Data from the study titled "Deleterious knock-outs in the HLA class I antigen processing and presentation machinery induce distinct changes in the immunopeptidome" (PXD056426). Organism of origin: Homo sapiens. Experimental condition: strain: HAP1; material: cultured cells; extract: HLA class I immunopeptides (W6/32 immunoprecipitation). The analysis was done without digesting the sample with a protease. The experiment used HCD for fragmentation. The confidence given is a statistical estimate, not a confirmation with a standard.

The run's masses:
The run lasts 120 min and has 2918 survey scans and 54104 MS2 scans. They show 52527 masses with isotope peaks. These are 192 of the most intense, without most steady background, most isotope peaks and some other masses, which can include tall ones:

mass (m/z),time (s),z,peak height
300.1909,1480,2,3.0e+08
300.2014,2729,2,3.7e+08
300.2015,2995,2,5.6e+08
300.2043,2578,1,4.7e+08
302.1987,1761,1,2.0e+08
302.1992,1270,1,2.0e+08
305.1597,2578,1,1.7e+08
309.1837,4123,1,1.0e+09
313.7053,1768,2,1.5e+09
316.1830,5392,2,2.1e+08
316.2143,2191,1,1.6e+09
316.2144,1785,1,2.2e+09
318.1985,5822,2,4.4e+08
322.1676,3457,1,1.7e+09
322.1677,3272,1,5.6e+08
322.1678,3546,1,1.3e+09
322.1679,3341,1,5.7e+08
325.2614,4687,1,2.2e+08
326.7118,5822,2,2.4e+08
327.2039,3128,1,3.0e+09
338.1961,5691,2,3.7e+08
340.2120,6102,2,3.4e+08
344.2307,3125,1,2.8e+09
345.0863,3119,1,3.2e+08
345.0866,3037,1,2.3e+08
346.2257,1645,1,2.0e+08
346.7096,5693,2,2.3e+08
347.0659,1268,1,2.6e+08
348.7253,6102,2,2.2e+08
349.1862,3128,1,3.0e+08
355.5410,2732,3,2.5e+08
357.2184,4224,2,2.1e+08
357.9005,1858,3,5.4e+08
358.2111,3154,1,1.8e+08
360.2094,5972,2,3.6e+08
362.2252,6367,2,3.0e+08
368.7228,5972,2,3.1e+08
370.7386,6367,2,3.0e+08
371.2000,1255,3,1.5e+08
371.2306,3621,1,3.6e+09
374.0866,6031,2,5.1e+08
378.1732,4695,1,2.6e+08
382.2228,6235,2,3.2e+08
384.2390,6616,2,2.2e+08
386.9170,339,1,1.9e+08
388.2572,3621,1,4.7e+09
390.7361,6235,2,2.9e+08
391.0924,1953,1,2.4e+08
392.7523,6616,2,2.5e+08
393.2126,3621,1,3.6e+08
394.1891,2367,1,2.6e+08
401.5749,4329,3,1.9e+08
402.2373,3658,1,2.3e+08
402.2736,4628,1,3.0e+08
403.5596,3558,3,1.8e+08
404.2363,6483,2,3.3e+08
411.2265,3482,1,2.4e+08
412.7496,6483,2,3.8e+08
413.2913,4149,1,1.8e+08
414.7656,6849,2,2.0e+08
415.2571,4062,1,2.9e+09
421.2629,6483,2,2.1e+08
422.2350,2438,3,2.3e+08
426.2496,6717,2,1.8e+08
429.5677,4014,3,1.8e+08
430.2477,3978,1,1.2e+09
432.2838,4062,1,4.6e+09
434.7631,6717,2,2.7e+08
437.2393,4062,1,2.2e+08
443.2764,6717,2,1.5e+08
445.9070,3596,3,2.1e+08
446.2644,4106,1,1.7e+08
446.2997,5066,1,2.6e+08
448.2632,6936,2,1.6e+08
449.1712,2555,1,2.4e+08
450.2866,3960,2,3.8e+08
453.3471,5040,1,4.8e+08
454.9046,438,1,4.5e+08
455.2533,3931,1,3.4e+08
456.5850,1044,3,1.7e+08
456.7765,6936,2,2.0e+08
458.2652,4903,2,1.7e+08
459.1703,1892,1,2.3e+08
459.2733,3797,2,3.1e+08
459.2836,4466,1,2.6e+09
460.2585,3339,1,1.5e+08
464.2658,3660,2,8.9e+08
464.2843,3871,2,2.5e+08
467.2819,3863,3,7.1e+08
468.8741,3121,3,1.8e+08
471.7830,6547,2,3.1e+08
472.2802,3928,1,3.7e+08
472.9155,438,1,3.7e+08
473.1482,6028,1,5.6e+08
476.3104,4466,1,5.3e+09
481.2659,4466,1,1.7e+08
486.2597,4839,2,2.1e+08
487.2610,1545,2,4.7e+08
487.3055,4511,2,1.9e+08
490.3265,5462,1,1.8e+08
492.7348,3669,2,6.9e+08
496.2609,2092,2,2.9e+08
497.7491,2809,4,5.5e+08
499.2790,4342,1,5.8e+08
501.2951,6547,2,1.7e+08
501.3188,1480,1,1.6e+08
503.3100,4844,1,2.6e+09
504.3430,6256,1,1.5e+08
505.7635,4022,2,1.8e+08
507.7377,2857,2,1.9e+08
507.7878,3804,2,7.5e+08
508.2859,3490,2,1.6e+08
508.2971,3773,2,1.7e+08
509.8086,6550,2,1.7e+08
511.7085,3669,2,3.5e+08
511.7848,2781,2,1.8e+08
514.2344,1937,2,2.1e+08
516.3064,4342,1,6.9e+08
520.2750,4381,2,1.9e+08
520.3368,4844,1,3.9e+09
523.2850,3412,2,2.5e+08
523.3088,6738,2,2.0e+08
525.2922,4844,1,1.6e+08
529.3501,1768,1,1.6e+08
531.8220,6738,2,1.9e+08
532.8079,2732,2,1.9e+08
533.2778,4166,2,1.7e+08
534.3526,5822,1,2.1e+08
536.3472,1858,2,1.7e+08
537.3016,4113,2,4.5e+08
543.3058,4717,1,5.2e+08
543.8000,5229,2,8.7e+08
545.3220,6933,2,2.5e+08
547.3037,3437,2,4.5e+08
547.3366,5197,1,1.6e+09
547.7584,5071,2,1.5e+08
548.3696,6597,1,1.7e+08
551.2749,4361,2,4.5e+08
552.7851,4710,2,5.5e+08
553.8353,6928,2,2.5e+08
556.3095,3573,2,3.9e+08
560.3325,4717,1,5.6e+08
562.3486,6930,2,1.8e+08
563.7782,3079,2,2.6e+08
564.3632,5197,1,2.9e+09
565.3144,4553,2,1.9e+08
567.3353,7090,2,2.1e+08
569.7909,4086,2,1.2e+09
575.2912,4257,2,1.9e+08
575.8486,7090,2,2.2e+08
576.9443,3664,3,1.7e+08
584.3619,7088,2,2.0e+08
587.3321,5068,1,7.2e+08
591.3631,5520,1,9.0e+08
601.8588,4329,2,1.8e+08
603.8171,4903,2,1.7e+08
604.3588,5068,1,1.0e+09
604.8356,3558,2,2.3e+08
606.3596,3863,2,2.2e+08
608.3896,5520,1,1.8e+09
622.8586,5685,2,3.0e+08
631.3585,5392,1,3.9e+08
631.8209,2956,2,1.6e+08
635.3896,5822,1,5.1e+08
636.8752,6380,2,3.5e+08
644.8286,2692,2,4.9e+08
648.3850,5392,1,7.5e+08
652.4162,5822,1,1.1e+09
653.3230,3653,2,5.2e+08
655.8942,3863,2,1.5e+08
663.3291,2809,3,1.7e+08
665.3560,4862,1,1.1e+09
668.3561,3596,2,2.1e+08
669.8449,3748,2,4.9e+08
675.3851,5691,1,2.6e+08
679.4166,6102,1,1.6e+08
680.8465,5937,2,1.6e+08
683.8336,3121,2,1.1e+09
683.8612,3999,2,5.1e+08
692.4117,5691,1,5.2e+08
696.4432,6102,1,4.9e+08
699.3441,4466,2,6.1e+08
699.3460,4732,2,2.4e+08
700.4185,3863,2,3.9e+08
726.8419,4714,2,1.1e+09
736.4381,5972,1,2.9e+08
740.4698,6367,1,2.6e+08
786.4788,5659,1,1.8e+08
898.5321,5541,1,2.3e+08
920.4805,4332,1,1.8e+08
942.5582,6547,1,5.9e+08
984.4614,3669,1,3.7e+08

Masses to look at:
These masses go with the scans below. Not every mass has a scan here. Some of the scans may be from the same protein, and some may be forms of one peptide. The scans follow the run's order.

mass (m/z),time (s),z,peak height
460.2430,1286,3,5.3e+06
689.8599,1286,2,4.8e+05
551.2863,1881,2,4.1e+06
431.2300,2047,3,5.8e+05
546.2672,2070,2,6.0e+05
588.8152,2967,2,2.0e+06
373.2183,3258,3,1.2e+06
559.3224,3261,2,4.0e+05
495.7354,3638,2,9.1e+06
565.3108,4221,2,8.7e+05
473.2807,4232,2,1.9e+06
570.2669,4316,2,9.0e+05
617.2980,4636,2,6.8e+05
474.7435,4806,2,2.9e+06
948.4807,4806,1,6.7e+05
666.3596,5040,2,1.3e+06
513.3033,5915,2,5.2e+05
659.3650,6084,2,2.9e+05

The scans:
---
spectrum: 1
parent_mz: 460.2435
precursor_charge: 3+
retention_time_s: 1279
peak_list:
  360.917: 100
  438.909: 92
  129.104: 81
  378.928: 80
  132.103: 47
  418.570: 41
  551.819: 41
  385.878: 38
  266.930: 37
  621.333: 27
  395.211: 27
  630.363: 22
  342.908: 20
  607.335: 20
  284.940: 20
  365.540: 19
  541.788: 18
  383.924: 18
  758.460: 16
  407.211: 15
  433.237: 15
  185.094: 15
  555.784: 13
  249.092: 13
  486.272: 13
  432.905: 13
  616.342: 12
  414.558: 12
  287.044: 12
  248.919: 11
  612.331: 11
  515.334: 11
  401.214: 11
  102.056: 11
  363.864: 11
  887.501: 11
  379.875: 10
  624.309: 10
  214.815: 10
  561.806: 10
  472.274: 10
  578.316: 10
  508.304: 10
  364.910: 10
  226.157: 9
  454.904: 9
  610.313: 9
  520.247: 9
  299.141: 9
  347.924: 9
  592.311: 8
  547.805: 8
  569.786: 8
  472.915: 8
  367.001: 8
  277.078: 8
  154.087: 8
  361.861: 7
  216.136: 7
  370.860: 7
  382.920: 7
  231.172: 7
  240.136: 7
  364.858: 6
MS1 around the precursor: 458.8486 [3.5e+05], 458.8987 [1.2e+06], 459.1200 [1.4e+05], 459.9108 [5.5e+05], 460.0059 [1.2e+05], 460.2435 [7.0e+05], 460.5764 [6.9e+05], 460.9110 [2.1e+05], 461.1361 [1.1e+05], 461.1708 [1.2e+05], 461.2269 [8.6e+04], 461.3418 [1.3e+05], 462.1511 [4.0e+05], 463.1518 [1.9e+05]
Fragment ions:
438.909 → parent-CH4SO 3+
132.103 → y1
551.819 → y9 2+
630.363 → y5
607.335 → y10-H2O 2+
758.460 → y6
249.092 → a2
616.342 → y10 2+
515.334 → y4
102.056 → immonium E
887.501 → y7
624.309 → b10 2+
508.304 → y8 2+
231.172 → y2
Call: M[Oxidation]ESKEKDRQVL
Confidence: secure, 99%
Competing matches: n/a
Protein: Squalene synthase (FDFT1, P37268)

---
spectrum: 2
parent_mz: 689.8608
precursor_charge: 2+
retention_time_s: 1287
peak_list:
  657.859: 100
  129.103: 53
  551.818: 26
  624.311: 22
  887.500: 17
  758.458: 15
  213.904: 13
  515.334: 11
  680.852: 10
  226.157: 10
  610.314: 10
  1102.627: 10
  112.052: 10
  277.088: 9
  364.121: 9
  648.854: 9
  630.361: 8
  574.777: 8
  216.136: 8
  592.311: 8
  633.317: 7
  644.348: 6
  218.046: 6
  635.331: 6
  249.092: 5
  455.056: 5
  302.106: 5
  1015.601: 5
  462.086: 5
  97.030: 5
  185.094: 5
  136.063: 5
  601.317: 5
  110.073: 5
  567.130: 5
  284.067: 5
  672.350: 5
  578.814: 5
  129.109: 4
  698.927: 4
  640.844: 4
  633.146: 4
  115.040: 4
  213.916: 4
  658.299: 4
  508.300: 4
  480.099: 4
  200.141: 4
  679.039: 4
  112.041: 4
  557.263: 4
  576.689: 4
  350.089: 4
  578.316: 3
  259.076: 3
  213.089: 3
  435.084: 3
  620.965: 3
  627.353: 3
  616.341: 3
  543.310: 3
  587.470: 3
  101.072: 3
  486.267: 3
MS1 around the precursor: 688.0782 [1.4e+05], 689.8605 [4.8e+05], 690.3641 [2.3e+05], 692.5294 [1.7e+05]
The same neutral mass as scan 1, at another charge and at about the same time. Recurring here: scan 1's b10 2+, y4, y5, y6, y7, y8 2+, y9 2+ and y10 2+.
Fragment ions:
657.859 → parent-CH4SO 2+
551.818 → y9 2+
624.311 → b10 2+
887.500 → y7
758.458 → y6
515.334 → y4
680.852 → parent-H2O 2+
1102.627 → y9
277.088 → b2
364.121 → b3
630.361 → y5
574.777 → b9 2+
249.092 → a2
1015.601 → y8
508.300 → y8 2+
557.263 → b5-CH4SO
259.076 → b2-H2O
213.089 → b2-CH4SO
616.341 → y10 2+
543.310 → y9-NH3 2+
101.072 → immonium Q
Call: M[Oxidation]ESKEKDRQVL
Confidence: secure, 99%
Competing matches: n/a
Protein: Squalene synthase (FDFT1, P37268)

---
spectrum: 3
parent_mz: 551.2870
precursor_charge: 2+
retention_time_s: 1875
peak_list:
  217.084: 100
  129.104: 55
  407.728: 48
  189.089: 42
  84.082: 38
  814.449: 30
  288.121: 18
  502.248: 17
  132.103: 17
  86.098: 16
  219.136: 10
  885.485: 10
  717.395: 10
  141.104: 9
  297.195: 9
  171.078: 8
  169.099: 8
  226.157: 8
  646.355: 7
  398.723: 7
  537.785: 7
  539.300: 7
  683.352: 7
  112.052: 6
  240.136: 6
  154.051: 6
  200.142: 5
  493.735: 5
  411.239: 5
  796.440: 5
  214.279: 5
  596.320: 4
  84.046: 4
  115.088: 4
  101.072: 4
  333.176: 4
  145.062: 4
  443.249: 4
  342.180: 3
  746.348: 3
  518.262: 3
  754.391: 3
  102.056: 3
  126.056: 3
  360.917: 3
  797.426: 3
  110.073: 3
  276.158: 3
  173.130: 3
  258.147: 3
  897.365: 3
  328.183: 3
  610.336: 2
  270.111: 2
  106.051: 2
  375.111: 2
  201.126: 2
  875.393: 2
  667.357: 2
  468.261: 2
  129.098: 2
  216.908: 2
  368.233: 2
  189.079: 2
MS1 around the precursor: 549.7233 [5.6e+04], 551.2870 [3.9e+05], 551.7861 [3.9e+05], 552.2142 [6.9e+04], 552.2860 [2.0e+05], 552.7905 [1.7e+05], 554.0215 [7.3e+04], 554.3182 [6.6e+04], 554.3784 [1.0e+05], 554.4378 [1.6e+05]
Fragment ions:
217.084 → b2
407.728 → y9 2+
189.089 → a2
84.082 → immonium K-NH3
814.449 → y9
288.121 → b3
132.103 → y1
86.098 → immonium L/I
219.136 → y2
885.485 → y10
717.395 → y8
141.104 → internal AP-CO
297.195 → internal PAK
169.099 → internal AP
646.355 → y7
398.723 → y9-H2O 2+
539.300 → internal PAKNGA
240.136 → internal APA
200.142 → internal AK
411.239 → internal PAKN
796.440 → y9-H2O
84.046 → immonium E-H2O
145.062 → internal GS
443.249 → y10 2+
518.262 → y6
102.056 → immonium E
797.426 → y9-NH3
276.158 → y3
258.147 → y3-H2O
270.111 → b3-H2O
201.126 → y2-H2O
468.261 → internal PAKNG
368.233 → internal APAK
Call: SEAPAKNGAGSL
Confidence: secure, 99%
Competing matches: n/a
Protein: Pleckstrin homology domain-containing family G member 3 (PLEKHG3, A1L390)

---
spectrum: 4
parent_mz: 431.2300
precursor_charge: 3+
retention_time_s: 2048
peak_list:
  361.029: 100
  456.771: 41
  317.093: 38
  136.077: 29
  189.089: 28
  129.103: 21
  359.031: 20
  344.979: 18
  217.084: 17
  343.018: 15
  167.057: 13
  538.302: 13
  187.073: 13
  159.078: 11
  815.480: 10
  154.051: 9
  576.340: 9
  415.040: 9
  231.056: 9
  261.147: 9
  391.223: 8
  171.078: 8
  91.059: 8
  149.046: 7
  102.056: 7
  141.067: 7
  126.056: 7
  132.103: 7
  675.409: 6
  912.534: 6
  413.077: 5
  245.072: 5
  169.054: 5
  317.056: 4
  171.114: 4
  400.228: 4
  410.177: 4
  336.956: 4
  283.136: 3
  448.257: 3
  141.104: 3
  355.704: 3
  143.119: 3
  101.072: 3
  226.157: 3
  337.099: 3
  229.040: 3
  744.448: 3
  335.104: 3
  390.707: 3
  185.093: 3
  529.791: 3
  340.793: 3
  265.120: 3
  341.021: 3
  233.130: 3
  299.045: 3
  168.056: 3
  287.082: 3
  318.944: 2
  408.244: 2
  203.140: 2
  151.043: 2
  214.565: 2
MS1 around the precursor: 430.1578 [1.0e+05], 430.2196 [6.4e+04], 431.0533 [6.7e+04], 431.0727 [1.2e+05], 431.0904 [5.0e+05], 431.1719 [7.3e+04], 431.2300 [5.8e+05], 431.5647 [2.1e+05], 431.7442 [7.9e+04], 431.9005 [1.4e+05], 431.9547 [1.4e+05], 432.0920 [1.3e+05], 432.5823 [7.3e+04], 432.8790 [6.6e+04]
Fragment ions:
456.771 → y8 2+
136.077 → immonium Y
189.089 → a2
217.084 → b2
538.302 → y9 2+
815.480 → y7
102.056 → immonium E
132.103 → y1
912.534 → y8
448.257 → y8-NH3 2+
101.072 → immonium Q
744.448 → y6
529.791 → y9-NH3 2+
408.244 → y7 2+
203.140 → y2
Call: SEYPAERKQAL
Confidence: secure, 99%
Competing matches: n/a
Protein: Exportin-T (XPOT, O43592)

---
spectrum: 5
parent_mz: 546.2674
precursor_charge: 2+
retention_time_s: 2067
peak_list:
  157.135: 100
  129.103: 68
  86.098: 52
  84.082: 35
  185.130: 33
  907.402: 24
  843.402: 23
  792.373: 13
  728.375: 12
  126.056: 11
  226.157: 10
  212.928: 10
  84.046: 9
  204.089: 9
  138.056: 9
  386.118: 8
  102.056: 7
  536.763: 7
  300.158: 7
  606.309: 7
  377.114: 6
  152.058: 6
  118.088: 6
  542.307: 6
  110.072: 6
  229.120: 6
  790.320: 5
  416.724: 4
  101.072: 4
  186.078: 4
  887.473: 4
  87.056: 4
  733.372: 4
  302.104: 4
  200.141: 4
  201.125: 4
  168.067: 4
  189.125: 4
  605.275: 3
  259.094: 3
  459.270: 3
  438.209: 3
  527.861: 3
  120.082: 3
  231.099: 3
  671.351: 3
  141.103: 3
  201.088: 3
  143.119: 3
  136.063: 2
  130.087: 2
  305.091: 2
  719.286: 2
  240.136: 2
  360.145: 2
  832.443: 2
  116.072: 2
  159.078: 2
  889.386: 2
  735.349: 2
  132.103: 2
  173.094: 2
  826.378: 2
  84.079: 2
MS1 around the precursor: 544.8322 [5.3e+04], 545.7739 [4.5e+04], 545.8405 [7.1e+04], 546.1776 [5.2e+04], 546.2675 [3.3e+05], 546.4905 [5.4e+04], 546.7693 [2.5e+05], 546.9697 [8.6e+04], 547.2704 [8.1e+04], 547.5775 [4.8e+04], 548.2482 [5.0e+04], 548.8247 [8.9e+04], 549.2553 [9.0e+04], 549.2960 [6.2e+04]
Fragment ions:
157.135 → a2
86.098 → immonium L/I
185.130 → b2
907.402 → y8
843.402 → y8-CH4SO
792.373 → y7
728.375 → y7-CH4SO
84.046 → immonium E-H2O
102.056 → immonium E
300.158 → b3
606.309 → y5
118.088 → y1
542.307 → y5-CH4SO
229.120 → internal LD
87.056 → immonium N
302.104 → internal DGE
201.125 → internal LD-CO
189.125 → y2
459.270 → y4
671.351 → y6-CH4SO
889.386 → y8-H2O
735.349 → y6
Call: ALDGEM[Oxidation]RNAV
Confidence: secure, 99%
Competing matches: n/a
Protein: Squalene synthase (FDFT1, P37268)

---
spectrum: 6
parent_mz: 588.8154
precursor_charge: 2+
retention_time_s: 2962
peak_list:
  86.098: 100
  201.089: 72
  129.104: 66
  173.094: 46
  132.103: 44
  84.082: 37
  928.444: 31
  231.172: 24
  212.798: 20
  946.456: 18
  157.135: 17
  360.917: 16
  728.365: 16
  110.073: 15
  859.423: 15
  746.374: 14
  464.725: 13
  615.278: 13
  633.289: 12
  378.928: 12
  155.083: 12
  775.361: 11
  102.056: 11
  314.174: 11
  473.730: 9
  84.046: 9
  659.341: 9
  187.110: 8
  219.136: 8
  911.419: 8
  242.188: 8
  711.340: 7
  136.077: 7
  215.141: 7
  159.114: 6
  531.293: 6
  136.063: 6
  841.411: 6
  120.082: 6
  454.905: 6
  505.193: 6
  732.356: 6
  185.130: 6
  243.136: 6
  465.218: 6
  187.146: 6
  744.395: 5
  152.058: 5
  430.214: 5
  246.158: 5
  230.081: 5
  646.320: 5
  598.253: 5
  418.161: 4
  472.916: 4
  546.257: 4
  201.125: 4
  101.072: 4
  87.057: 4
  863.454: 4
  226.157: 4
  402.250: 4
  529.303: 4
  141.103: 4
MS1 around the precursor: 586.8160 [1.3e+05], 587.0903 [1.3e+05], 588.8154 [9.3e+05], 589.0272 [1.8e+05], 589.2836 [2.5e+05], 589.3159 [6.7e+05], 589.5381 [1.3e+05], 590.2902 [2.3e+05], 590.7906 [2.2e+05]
Fragment ions:
86.098 → immonium L/I
201.089 → b2
173.094 → a2
132.103 → y1
84.082 → immonium K-NH3
928.444 → b9-H2O
231.172 → y2
946.456 → b9
859.423 → b8
464.725 → b9-H2O 2+
102.056 → immonium E
314.174 → b3
473.730 → b9 2+
84.046 → immonium E-H2O
187.110 → internal SV
242.188 → internal IK
215.141 → internal EI-CO
159.114 → internal SV-CO
841.411 → b8-H2O
243.136 → internal EI
465.218 → b9-NH3 2+
744.395 → b7
430.214 → b8 2+
230.081 → internal ND
418.161 → internal STND
87.057 → immonium N
863.454 → y8
529.303 → b5
Call: AEIKSTNDSVL
Confidence: secure, 99%
Competing matches: n/a
Protein: Echinoderm microtubule-associated protein-like 3 (EML3, Q32P44)

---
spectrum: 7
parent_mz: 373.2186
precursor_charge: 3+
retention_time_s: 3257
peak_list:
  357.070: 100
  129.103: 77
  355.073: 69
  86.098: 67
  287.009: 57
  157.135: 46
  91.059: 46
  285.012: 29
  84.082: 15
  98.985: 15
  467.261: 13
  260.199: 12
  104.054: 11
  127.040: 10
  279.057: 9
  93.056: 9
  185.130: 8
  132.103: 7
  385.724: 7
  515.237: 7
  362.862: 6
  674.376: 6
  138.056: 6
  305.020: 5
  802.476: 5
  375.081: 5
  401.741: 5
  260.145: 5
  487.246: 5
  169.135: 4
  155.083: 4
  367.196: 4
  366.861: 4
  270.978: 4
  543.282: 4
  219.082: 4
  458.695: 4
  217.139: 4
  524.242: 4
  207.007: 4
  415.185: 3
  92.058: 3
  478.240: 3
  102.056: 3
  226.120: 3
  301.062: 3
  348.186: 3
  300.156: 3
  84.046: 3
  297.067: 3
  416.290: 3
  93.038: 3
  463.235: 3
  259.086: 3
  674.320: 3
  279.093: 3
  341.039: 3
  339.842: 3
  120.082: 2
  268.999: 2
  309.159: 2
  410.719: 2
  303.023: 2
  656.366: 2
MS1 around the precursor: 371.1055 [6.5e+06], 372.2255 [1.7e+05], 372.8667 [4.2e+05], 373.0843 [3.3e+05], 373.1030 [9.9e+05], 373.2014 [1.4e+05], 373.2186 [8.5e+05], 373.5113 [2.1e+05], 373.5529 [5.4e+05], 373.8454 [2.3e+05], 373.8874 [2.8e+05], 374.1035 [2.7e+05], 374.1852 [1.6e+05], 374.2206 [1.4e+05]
Fragment ions:
86.098 → immonium L/I
157.135 → a2
84.082 → immonium K-NH3
467.261 → y8 2+
260.199 → y2
104.054 → immonium M
185.130 → b2
132.103 → y1
674.376 → y6
802.476 → y7
401.741 → y7 2+
415.185 → internal EEGV
102.056 → immonium E
84.046 → immonium E-H2O
416.290 → y4
656.366 → y6-H2O
Call: ALMKEEGVKL
Confidence: secure, 99%
Competing matches: n/a
Protein: Activator of 90 kDa heat shock protein ATPase homolog 1 (AHSA1, O95433)

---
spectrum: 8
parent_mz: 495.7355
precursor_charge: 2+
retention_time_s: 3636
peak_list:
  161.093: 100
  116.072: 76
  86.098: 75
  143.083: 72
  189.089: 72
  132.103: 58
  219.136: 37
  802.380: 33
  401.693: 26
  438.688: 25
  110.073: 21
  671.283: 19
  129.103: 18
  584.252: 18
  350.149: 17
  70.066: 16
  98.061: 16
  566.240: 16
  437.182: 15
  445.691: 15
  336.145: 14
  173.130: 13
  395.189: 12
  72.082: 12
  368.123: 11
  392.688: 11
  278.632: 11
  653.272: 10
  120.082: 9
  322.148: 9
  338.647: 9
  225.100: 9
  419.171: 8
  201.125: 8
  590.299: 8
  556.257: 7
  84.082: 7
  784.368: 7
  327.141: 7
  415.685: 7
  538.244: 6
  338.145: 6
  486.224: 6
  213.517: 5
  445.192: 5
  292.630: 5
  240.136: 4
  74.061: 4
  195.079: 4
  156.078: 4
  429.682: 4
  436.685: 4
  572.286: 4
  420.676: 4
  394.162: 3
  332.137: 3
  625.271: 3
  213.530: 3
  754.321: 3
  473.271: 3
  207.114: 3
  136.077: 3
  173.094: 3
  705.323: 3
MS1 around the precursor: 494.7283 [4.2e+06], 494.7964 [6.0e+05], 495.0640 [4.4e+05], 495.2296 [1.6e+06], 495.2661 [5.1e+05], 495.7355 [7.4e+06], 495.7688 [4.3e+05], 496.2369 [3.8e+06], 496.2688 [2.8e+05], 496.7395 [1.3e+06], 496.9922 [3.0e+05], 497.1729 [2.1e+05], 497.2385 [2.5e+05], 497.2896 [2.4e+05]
Fragment ions:
161.093 → a2
86.098 → immonium L/I
189.089 → b2
132.103 → y1
219.136 → y2
802.380 → y7
401.693 → y7 2+
110.073 → immonium H
671.283 → internal PDHSFS
584.252 → internal PDHSF
350.149 → internal PDH
70.066 → immonium P
437.182 → internal PDHS
392.688 → y7-H2O 2+
120.082 → immonium F
322.148 → internal SFS
225.100 → internal HS
201.125 → y2-H2O
590.299 → y5
784.368 → y7-H2O
74.061 → immonium T
572.286 → y5-H2O
754.321 → b7-H2O
705.323 → y6
Call: STPDHSFSL
Confidence: secure, 99%
Competing matches: n/a
Protein: Cyclic AMP-dependent transcription factor ATF-4 (ATF4, P18848)

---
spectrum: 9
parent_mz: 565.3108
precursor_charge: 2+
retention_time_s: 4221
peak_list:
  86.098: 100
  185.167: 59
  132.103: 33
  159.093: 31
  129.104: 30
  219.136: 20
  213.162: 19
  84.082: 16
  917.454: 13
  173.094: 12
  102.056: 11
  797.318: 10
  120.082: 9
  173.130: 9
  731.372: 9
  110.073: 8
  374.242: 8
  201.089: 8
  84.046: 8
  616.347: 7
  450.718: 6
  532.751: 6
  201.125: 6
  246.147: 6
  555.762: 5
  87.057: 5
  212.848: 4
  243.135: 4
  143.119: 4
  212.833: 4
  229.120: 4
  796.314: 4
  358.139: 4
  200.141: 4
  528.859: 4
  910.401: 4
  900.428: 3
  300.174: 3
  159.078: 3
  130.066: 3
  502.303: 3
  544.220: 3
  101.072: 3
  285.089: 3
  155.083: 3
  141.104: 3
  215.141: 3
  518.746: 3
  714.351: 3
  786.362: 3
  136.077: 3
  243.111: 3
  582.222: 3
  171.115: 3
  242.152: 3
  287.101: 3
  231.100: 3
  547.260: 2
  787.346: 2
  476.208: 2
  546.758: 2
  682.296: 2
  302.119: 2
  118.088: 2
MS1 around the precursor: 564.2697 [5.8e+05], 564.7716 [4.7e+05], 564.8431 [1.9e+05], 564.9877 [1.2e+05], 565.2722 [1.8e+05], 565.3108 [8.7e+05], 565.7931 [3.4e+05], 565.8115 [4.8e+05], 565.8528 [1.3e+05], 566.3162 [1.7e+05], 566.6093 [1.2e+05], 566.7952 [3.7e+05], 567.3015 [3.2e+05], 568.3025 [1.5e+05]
Fragment ions:
86.098 → immonium L/I
185.167 → a2
132.103 → y1
159.093 → immonium W
213.162 → b2
84.082 → immonium K-NH3
917.454 → y8
731.372 → y7
374.242 → y3
616.347 → y6
450.718 → y8-NH3 2+
246.147 → y2
87.057 → immonium N
229.120 → y2-NH3
358.139 → internal DNGA
200.141 → internal AK
900.428 → y8-NH3
300.174 → internal LW
502.303 → y5
714.351 → y7-NH3
243.111 → internal NGA
287.101 → internal DNG
302.119 → internal WD
Call: VLWDNGAKNL
Confidence: secure, 99%
Competing matches: n/a
Protein: E3 ubiquitin-protein ligase MIB1 (MIB1, Q86YT6)

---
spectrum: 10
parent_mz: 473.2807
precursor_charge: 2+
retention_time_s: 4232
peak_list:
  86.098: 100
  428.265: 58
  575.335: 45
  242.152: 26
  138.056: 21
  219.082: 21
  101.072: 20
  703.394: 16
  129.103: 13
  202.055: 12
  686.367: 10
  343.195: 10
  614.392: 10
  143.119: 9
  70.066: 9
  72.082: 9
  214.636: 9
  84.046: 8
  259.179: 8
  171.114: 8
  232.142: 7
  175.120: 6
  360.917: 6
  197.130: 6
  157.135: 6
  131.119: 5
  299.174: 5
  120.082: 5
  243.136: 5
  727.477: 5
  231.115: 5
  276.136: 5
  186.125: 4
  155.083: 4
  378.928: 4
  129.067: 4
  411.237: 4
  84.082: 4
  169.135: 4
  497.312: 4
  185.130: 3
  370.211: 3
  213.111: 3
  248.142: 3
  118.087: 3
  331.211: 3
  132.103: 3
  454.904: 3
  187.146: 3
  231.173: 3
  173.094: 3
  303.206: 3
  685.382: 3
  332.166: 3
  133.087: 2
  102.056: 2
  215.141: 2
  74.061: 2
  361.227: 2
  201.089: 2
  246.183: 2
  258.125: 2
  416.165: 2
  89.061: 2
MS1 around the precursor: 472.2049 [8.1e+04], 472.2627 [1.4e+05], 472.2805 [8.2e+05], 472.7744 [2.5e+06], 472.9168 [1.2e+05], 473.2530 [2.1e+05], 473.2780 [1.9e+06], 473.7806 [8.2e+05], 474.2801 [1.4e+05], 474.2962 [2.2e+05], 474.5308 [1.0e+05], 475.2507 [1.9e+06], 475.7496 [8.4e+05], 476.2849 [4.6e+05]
Fragment ions:
86.098 → immonium L/I
219.082 → b2
614.392 → y6
70.066 → immonium P
72.082 → immonium V
727.477 → y7
155.083 → b2-CH4SO
84.082 → immonium K-NH3
497.312 → internal PTLGK
118.087 → y1
303.206 → y3
332.166 → b3
74.061 → immonium T
246.183 → y2
Call: AM[Oxidation]LPTLGKV
Confidence: secure, 99%
Competing matches: n/a
Protein: E3 ubiquitin-protein ligase MIB1 (MIB1, Q86YT6)

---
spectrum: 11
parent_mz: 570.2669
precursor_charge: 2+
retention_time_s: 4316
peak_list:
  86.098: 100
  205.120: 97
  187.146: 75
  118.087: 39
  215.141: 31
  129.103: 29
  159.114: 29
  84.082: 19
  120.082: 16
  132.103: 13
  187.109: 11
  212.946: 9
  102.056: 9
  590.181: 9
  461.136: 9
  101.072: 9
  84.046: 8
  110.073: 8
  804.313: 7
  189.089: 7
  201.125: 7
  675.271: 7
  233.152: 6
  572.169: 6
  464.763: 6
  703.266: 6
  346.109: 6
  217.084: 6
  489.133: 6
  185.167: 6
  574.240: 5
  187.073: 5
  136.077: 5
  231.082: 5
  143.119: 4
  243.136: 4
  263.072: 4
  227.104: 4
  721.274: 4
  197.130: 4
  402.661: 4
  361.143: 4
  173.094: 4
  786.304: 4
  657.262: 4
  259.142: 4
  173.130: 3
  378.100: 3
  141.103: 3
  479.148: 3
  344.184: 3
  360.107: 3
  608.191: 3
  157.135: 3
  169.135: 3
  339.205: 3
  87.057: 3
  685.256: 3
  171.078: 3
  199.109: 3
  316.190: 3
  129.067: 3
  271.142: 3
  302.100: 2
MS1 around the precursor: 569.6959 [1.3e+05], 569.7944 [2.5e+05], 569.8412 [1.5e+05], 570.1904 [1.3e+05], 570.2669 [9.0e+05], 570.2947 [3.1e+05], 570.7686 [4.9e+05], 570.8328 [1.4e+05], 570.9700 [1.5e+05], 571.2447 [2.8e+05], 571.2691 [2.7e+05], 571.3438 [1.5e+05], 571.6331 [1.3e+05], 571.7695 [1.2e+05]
Fragment ions:
86.098 → immonium L/I
205.120 → y2
187.146 → a2
118.087 → y1
215.141 → b2
187.109 → y2-H2O
102.056 → immonium E
84.046 → immonium E-H2O
804.313 → b7-H2O
201.125 → internal IS
703.266 → b6-H2O
574.240 → b5
243.136 → internal LE
263.072 → internal DM[Oxidation]
721.274 → b6
197.130 → b2-H2O
173.130 → internal IS-CO
378.100 → internal DDM[Oxidation]
479.148 → internal DDM[Oxidation]T
344.184 → b3
360.107 → internal EDD
316.190 → a3
Call: TLEDDM[Oxidation]TISV
Confidence: secure, 99%
Competing matches: n/a
Protein: Squalene synthase (FDFT1, P37268)

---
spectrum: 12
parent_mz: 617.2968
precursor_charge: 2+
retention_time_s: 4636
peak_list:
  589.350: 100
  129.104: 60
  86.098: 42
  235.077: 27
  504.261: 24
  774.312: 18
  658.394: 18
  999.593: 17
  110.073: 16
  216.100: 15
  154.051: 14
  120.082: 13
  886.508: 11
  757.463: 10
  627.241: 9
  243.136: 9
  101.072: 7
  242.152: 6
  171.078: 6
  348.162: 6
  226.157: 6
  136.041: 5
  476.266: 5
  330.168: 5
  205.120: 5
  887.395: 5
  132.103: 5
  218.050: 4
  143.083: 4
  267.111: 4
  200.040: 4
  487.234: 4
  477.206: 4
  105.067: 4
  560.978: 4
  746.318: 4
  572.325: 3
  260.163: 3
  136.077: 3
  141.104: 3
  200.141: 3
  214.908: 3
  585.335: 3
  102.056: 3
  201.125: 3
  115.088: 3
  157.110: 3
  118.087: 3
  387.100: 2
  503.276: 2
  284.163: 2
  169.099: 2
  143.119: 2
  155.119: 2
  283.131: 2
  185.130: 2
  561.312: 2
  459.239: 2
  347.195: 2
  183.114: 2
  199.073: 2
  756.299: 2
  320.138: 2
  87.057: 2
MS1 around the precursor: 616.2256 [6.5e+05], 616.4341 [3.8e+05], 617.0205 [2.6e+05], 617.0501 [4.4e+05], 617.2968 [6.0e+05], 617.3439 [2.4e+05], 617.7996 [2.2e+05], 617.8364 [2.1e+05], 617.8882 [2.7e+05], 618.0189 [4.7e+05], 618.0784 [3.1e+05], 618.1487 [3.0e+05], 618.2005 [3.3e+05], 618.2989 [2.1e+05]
Fragment ions:
86.098 → immonium L/I
774.312 → b7
110.073 → immonium H
216.100 → internal SQ
120.082 → immonium F
627.241 → b6
243.136 → y2-NH3
101.072 → immonium Q
242.152 → y2-H2O
330.168 → y3-NH3
887.395 → b8
132.103 → y1
267.111 → b2
746.318 → a7
260.163 → y2
102.056 → immonium E
201.125 → internal IS
347.195 → y3
183.114 → internal IS-H2O
756.299 → b7-H2O
320.138 → b3-H2O
Call: HEASSDFISQL
Confidence: secure, 99%
Competing matches: n/a
Protein: Trinucleotide repeat-containing gene 18 protein (TNRC18, O15417)

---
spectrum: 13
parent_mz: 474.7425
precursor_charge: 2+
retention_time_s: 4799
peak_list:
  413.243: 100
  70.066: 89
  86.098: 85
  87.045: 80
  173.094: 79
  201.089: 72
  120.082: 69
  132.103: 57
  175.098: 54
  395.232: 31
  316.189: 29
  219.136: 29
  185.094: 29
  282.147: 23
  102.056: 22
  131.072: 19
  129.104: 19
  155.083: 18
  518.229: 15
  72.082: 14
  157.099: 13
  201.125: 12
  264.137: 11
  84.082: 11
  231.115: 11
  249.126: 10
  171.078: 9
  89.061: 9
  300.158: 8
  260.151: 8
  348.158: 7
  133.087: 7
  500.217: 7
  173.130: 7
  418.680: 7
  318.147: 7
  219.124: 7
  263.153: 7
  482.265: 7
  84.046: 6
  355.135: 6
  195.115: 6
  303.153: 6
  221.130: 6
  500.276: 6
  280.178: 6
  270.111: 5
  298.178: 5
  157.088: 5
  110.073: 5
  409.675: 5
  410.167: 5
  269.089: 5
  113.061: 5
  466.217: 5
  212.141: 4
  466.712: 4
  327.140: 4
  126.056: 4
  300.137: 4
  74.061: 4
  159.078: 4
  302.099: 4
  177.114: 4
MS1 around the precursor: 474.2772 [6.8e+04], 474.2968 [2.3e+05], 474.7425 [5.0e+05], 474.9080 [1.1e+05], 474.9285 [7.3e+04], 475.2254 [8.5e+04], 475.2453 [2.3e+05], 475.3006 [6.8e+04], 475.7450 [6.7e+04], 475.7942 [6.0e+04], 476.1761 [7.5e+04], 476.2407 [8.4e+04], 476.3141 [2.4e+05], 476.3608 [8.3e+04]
Fragment ions:
413.243 → y4
70.066 → immonium P
86.098 → immonium L/I
173.094 → a2
201.089 → b2
120.082 → immonium F
132.103 → y1
395.232 → y4-H2O
316.189 → y3
219.136 → y2
185.094 → internal SP
282.147 → internal SPP
102.056 → immonium E
518.229 → b5-H2O
157.099 → internal SP-CO
201.125 → y2-H2O
264.137 → internal SPP-H2O
231.115 → internal FT-H2O
249.126 → internal FT
348.158 → b3
482.265 → y5-H2O
84.046 → immonium E-H2O
195.115 → internal PP
221.130 → internal FT-CO
500.276 → y5
298.178 → y3-H2O
74.061 → immonium T
Call: AEFTSPPSL
Confidence: secure, 99%
Competing matches: n/a
Protein: Pre-mRNA 3'-end-processing factor FIP1 (FIP1L1, Q6UN15)

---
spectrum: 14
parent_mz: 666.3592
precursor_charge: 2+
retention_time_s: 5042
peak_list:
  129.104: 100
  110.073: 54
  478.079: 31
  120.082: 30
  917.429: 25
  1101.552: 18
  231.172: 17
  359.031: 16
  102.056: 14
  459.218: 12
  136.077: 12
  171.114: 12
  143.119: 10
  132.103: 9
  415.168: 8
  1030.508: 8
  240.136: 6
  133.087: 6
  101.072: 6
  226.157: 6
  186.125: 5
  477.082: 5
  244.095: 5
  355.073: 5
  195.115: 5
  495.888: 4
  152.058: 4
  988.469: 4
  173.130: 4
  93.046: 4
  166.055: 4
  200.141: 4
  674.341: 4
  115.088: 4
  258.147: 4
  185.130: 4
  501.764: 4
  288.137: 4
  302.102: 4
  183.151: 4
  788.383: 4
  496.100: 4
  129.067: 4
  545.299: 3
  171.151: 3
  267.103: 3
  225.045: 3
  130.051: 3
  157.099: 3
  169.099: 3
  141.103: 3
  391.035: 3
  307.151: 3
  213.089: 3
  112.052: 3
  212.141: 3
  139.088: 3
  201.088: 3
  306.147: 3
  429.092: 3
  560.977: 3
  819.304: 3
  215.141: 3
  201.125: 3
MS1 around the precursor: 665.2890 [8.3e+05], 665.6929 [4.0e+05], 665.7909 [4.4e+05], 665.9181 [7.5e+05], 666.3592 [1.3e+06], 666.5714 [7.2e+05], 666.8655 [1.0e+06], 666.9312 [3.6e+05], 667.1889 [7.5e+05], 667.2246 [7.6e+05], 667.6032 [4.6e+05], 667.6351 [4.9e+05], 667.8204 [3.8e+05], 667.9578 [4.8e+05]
Fragment ions:
917.429 → b8
1101.552 → b10
231.172 → y2
102.056 → immonium E
459.218 → b8 2+
132.103 → y1
1030.508 → b9
240.136 → b2-H2O
674.341 → b6
258.147 → b2
788.383 → b7
545.299 → b5
Call: KESSIENEIAVL
Confidence: probable, 90%
Competing matches: n/a
Protein: Calcium/calmodulin-dependent protein kinase type 1D (CAMK1D, Q8IU85)

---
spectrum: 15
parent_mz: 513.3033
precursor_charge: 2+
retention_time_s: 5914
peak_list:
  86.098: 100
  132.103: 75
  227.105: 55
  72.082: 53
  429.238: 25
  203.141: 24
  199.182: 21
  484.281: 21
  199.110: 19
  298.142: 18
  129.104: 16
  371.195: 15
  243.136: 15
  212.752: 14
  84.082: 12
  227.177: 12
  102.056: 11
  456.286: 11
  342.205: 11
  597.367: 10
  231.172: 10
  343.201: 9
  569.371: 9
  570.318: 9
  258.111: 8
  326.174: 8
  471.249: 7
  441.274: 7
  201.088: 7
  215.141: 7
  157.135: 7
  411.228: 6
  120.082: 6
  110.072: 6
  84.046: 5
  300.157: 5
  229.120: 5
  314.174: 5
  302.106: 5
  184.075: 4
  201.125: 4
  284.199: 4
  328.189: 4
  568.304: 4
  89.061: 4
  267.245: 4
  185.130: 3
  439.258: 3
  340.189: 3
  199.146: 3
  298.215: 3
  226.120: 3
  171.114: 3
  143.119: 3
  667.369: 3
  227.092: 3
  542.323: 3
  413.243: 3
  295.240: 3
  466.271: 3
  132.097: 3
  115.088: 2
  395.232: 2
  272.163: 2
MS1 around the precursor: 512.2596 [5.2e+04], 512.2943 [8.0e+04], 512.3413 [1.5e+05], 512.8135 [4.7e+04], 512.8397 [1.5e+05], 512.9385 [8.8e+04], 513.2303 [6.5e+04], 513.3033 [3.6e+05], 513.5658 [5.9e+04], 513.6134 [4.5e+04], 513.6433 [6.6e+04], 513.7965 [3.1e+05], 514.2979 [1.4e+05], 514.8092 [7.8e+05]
Fragment ions:
86.098 → immonium L/I
132.103 → y1
227.105 → internal PE
429.238 → y4
203.141 → y2
199.182 → a2
484.281 → b5
199.110 → internal PE-CO
298.142 → internal PEA
371.195 → internal IAEG
227.177 → b2
102.056 → immonium E
456.286 → a5
597.367 → b6
569.371 → a6
258.111 → internal AEG
201.088 → internal AE
411.228 → y4-H2O
84.046 → immonium E-H2O
300.157 → internal EGI
314.174 → y3-H2O
185.130 → y2-H2O
340.189 → internal IPE
298.215 → b3
171.114 → internal GI
143.119 → internal GI-CO
542.323 → y5
466.271 → b5-H2O
Call: IIAEGIPEAL
Confidence: uncertain, 55%
Competing matches: DLAALLPEAL, outside chance, 35%
More than one sequence is compatible with the scan.

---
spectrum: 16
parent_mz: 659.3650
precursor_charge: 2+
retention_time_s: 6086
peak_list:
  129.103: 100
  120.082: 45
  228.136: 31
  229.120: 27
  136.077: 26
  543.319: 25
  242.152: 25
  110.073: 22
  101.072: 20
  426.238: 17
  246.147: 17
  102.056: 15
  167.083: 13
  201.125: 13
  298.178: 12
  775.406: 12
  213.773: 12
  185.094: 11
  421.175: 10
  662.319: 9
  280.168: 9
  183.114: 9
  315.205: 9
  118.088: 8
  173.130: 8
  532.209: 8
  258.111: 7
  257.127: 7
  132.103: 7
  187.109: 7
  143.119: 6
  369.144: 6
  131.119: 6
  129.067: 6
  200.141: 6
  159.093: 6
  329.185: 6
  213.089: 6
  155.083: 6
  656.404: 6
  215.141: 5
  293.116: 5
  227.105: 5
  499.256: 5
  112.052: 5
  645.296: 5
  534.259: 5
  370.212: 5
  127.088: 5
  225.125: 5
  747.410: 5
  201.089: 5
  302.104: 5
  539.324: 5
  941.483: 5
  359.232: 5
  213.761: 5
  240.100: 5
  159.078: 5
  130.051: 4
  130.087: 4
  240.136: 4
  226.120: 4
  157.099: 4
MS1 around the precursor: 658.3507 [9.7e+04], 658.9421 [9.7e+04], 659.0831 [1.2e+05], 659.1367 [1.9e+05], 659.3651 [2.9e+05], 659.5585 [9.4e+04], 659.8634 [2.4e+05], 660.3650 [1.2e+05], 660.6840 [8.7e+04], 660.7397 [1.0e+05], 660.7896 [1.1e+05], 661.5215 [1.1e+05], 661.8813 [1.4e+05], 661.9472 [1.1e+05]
Fragment ions:
228.136 → y2-H2O
229.120 → y2-NH3
136.077 → immonium Y
543.319 → y5
242.152 → b2
101.072 → immonium Q
426.238 → internal PSLQ
246.147 → y2
102.056 → immonium E
298.178 → internal LPS
775.406 → b6
421.175 → internal QEY
662.319 → b5
280.168 → internal LPS-H2O
118.088 → y1
329.185 → internal SLQ
656.404 → y6
499.256 → b4
645.296 → b5-NH3
534.259 → internal QEYL
370.212 → b3
225.125 → b2-NH3
747.410 → a6
941.483 → b8-H2O
359.232 → y3
Call: LQQEYLPSLQV
Confidence: secure, 99%
Competing matches: n/a
Protein: Exportin-T (XPOT, O43592)

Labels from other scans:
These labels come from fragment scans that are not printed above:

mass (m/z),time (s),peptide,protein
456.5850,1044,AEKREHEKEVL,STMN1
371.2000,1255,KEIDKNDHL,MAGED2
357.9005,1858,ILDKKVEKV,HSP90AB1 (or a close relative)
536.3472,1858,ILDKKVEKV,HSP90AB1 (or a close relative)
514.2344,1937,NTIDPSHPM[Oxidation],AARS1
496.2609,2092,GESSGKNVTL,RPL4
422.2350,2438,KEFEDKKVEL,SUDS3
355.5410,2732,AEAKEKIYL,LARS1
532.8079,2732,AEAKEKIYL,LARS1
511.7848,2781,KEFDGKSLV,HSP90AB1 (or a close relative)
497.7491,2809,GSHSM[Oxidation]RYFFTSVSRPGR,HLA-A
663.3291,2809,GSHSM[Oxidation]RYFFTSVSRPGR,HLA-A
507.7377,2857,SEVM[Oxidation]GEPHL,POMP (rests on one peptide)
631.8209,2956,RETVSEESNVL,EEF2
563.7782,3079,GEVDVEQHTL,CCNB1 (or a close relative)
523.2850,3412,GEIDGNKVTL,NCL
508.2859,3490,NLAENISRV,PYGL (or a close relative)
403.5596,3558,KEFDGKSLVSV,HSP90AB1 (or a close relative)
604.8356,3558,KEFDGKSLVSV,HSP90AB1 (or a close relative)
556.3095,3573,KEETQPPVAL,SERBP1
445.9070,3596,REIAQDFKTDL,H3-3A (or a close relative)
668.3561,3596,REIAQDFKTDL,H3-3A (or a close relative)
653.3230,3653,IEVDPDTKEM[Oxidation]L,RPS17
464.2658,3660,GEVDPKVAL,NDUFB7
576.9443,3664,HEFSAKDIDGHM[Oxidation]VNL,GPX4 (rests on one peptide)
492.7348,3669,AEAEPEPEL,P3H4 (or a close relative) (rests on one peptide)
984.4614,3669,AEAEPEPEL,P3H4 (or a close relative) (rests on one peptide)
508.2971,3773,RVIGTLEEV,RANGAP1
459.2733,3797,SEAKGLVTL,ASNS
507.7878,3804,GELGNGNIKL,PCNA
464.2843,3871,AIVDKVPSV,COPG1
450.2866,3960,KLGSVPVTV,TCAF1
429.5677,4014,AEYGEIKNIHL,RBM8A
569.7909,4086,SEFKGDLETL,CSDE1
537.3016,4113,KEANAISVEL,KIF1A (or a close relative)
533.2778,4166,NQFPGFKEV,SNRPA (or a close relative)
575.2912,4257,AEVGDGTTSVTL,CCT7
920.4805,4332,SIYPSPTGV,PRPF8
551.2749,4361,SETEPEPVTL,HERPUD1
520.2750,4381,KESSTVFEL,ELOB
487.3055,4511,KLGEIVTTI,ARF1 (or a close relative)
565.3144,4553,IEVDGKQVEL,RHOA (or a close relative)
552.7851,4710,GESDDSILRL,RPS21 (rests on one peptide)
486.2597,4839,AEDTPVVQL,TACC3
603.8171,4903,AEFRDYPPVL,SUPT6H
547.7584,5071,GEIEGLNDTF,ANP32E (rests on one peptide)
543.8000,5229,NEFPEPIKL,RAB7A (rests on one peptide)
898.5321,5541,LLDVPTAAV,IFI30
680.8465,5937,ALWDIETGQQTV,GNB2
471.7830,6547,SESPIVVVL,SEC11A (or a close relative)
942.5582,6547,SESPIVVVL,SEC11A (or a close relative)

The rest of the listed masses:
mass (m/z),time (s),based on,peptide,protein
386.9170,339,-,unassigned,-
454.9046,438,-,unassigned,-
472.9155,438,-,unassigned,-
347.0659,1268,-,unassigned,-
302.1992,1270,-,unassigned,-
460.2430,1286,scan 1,M[Oxidation]ESKEKDRQVL,FDFT1
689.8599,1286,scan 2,M[Oxidation]ESKEKDRQVL,FDFT1
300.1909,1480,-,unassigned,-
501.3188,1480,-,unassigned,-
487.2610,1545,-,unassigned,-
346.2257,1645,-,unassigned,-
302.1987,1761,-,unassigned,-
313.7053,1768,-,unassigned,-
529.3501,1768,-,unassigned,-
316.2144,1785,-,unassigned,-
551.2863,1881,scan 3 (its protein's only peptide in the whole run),SEAPAKNGAGSL,PLEKHG3 (rests on one peptide)
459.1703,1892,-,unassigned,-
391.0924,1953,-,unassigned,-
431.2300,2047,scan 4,SEYPAERKQAL,XPOT
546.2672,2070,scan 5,ALDGEM[Oxidation]RNAV,FDFT1
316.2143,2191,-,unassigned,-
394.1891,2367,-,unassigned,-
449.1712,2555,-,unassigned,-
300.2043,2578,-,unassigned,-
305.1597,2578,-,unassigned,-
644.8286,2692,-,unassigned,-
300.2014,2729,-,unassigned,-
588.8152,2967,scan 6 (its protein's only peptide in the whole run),AEIKSTNDSVL,EML3 (rests on one peptide)
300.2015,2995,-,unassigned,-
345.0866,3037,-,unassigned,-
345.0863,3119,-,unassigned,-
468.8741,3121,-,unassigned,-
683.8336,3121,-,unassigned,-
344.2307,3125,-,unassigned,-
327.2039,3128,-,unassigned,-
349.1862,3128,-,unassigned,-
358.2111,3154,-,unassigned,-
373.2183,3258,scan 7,ALMKEEGVKL,AHSA1
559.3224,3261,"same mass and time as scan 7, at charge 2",ALMKEEGVKL,AHSA1
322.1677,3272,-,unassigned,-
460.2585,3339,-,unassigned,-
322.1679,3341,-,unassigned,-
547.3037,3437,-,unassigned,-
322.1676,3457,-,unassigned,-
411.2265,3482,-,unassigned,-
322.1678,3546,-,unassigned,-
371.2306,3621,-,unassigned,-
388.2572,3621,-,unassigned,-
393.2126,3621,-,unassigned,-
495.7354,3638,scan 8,STPDHSFSL,ATF4
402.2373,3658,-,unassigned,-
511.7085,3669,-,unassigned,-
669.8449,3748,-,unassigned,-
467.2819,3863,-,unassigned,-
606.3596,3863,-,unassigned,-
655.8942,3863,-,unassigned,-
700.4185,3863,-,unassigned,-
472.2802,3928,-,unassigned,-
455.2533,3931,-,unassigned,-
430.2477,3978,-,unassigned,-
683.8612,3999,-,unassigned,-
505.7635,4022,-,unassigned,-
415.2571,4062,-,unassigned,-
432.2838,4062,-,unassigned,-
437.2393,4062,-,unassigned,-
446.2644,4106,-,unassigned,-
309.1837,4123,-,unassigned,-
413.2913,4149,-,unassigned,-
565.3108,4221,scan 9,VLWDNGAKNL,MIB1
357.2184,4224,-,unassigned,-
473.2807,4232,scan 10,AM[Oxidation]LPTLGKV,MIB1
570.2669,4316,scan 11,TLEDDM[Oxidation]TISV,FDFT1
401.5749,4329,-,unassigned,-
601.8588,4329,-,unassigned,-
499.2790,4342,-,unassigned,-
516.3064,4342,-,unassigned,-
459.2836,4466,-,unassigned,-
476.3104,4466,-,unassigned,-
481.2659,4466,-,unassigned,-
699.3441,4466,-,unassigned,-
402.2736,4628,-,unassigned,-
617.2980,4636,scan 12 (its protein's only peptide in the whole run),HEASSDFISQL,TNRC18 (rests on one peptide)
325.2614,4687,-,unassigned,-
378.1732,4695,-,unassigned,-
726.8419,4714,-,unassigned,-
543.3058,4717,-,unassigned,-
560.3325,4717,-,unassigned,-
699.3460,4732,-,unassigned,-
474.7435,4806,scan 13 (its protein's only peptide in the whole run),AEFTSPPSL,FIP1L1 (rests on one peptide)
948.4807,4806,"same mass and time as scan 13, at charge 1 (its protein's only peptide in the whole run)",AEFTSPPSL,FIP1L1 (rests on one peptide)
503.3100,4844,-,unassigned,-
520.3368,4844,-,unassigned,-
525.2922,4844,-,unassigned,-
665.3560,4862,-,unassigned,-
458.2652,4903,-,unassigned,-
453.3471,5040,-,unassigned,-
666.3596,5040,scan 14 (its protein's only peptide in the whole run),KESSIENEIAVL,CAMK1D (rests on one peptide)
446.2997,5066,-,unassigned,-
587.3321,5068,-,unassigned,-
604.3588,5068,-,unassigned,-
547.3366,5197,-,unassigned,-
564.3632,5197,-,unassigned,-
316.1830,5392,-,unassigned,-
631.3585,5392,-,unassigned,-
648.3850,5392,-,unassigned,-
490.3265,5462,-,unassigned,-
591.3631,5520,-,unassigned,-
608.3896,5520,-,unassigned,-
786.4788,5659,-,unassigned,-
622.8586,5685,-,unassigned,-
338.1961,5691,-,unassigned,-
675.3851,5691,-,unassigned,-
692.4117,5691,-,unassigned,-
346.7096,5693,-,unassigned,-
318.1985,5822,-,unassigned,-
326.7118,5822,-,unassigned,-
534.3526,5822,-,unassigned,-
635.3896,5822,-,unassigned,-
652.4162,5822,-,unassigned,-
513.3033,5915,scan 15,IIAEGIPEAL (uncertain),-
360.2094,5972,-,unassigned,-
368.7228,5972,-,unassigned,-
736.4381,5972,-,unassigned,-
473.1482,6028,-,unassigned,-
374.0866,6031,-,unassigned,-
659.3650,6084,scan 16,LQQEYLPSLQV,XPOT
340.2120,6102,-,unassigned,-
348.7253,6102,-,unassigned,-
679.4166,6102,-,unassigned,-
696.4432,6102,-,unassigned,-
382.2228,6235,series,"probably an ethoxylated polymer, one of a series with steps of C2H4O",-
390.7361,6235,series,"probably an ethoxylated polymer, one of a series with steps of C2H4O",-
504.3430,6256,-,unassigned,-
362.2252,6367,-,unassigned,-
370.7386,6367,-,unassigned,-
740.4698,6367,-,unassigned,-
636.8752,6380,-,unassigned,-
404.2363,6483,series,"probably an ethoxylated polymer, one of a series with steps of C2H4O",-
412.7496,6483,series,"probably an ethoxylated polymer, one of a series with steps of C2H4O",-
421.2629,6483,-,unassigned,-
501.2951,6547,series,"probably an ethoxylated polymer, one of a series with steps of C2H4O",-
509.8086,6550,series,"probably an ethoxylated polymer, one of a series with steps of C2H4O",-
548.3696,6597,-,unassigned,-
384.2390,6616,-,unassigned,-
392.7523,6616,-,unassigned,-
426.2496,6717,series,"probably an ethoxylated polymer, one of a series with steps of C2H4O",-
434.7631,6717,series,"probably an ethoxylated polymer, one of a series with steps of C2H4O",-
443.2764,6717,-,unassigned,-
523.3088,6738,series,"probably an ethoxylated polymer, one of a series with steps of C2H4O",-
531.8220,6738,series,"probably an ethoxylated polymer, one of a series with steps of C2H4O",-
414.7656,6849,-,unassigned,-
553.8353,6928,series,"probably an ethoxylated polymer, one of a series with steps of C2H4O",-
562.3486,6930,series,"probably an ethoxylated polymer, one of a series with steps of C2H4O",-
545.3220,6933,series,"probably an ethoxylated polymer, one of a series with steps of C2H4O",-
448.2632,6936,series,"probably an ethoxylated polymer, one of a series with steps of C2H4O",-
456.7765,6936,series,"probably an ethoxylated polymer, one of a series with steps of C2H4O",-
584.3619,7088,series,"probably an ethoxylated polymer, one of a series with steps of C2H4O",-
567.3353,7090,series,"probably an ethoxylated polymer, one of a series with steps of C2H4O",-
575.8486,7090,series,"probably an ethoxylated polymer, one of a series with steps of C2H4O",-

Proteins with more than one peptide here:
- Scans 1, 2, 5 and 11: 3 peptides of Squalene synthase (FDFT1, P37268). These scans cover residues 60-69, 81-90 and 112-122 of its 417 residues.
- Scans 4 and 16: 2 peptides of Exportin-T (XPOT, O43592). These scans cover residues 606-616 and 919-929 of its 962 residues.
- Scans 9 and 10: 2 peptides of E3 ubiquitin-protein ligase MIB1 (MIB1, Q86YT6). These scans cover residues 195-204 and 361-369 of its 1006 residues.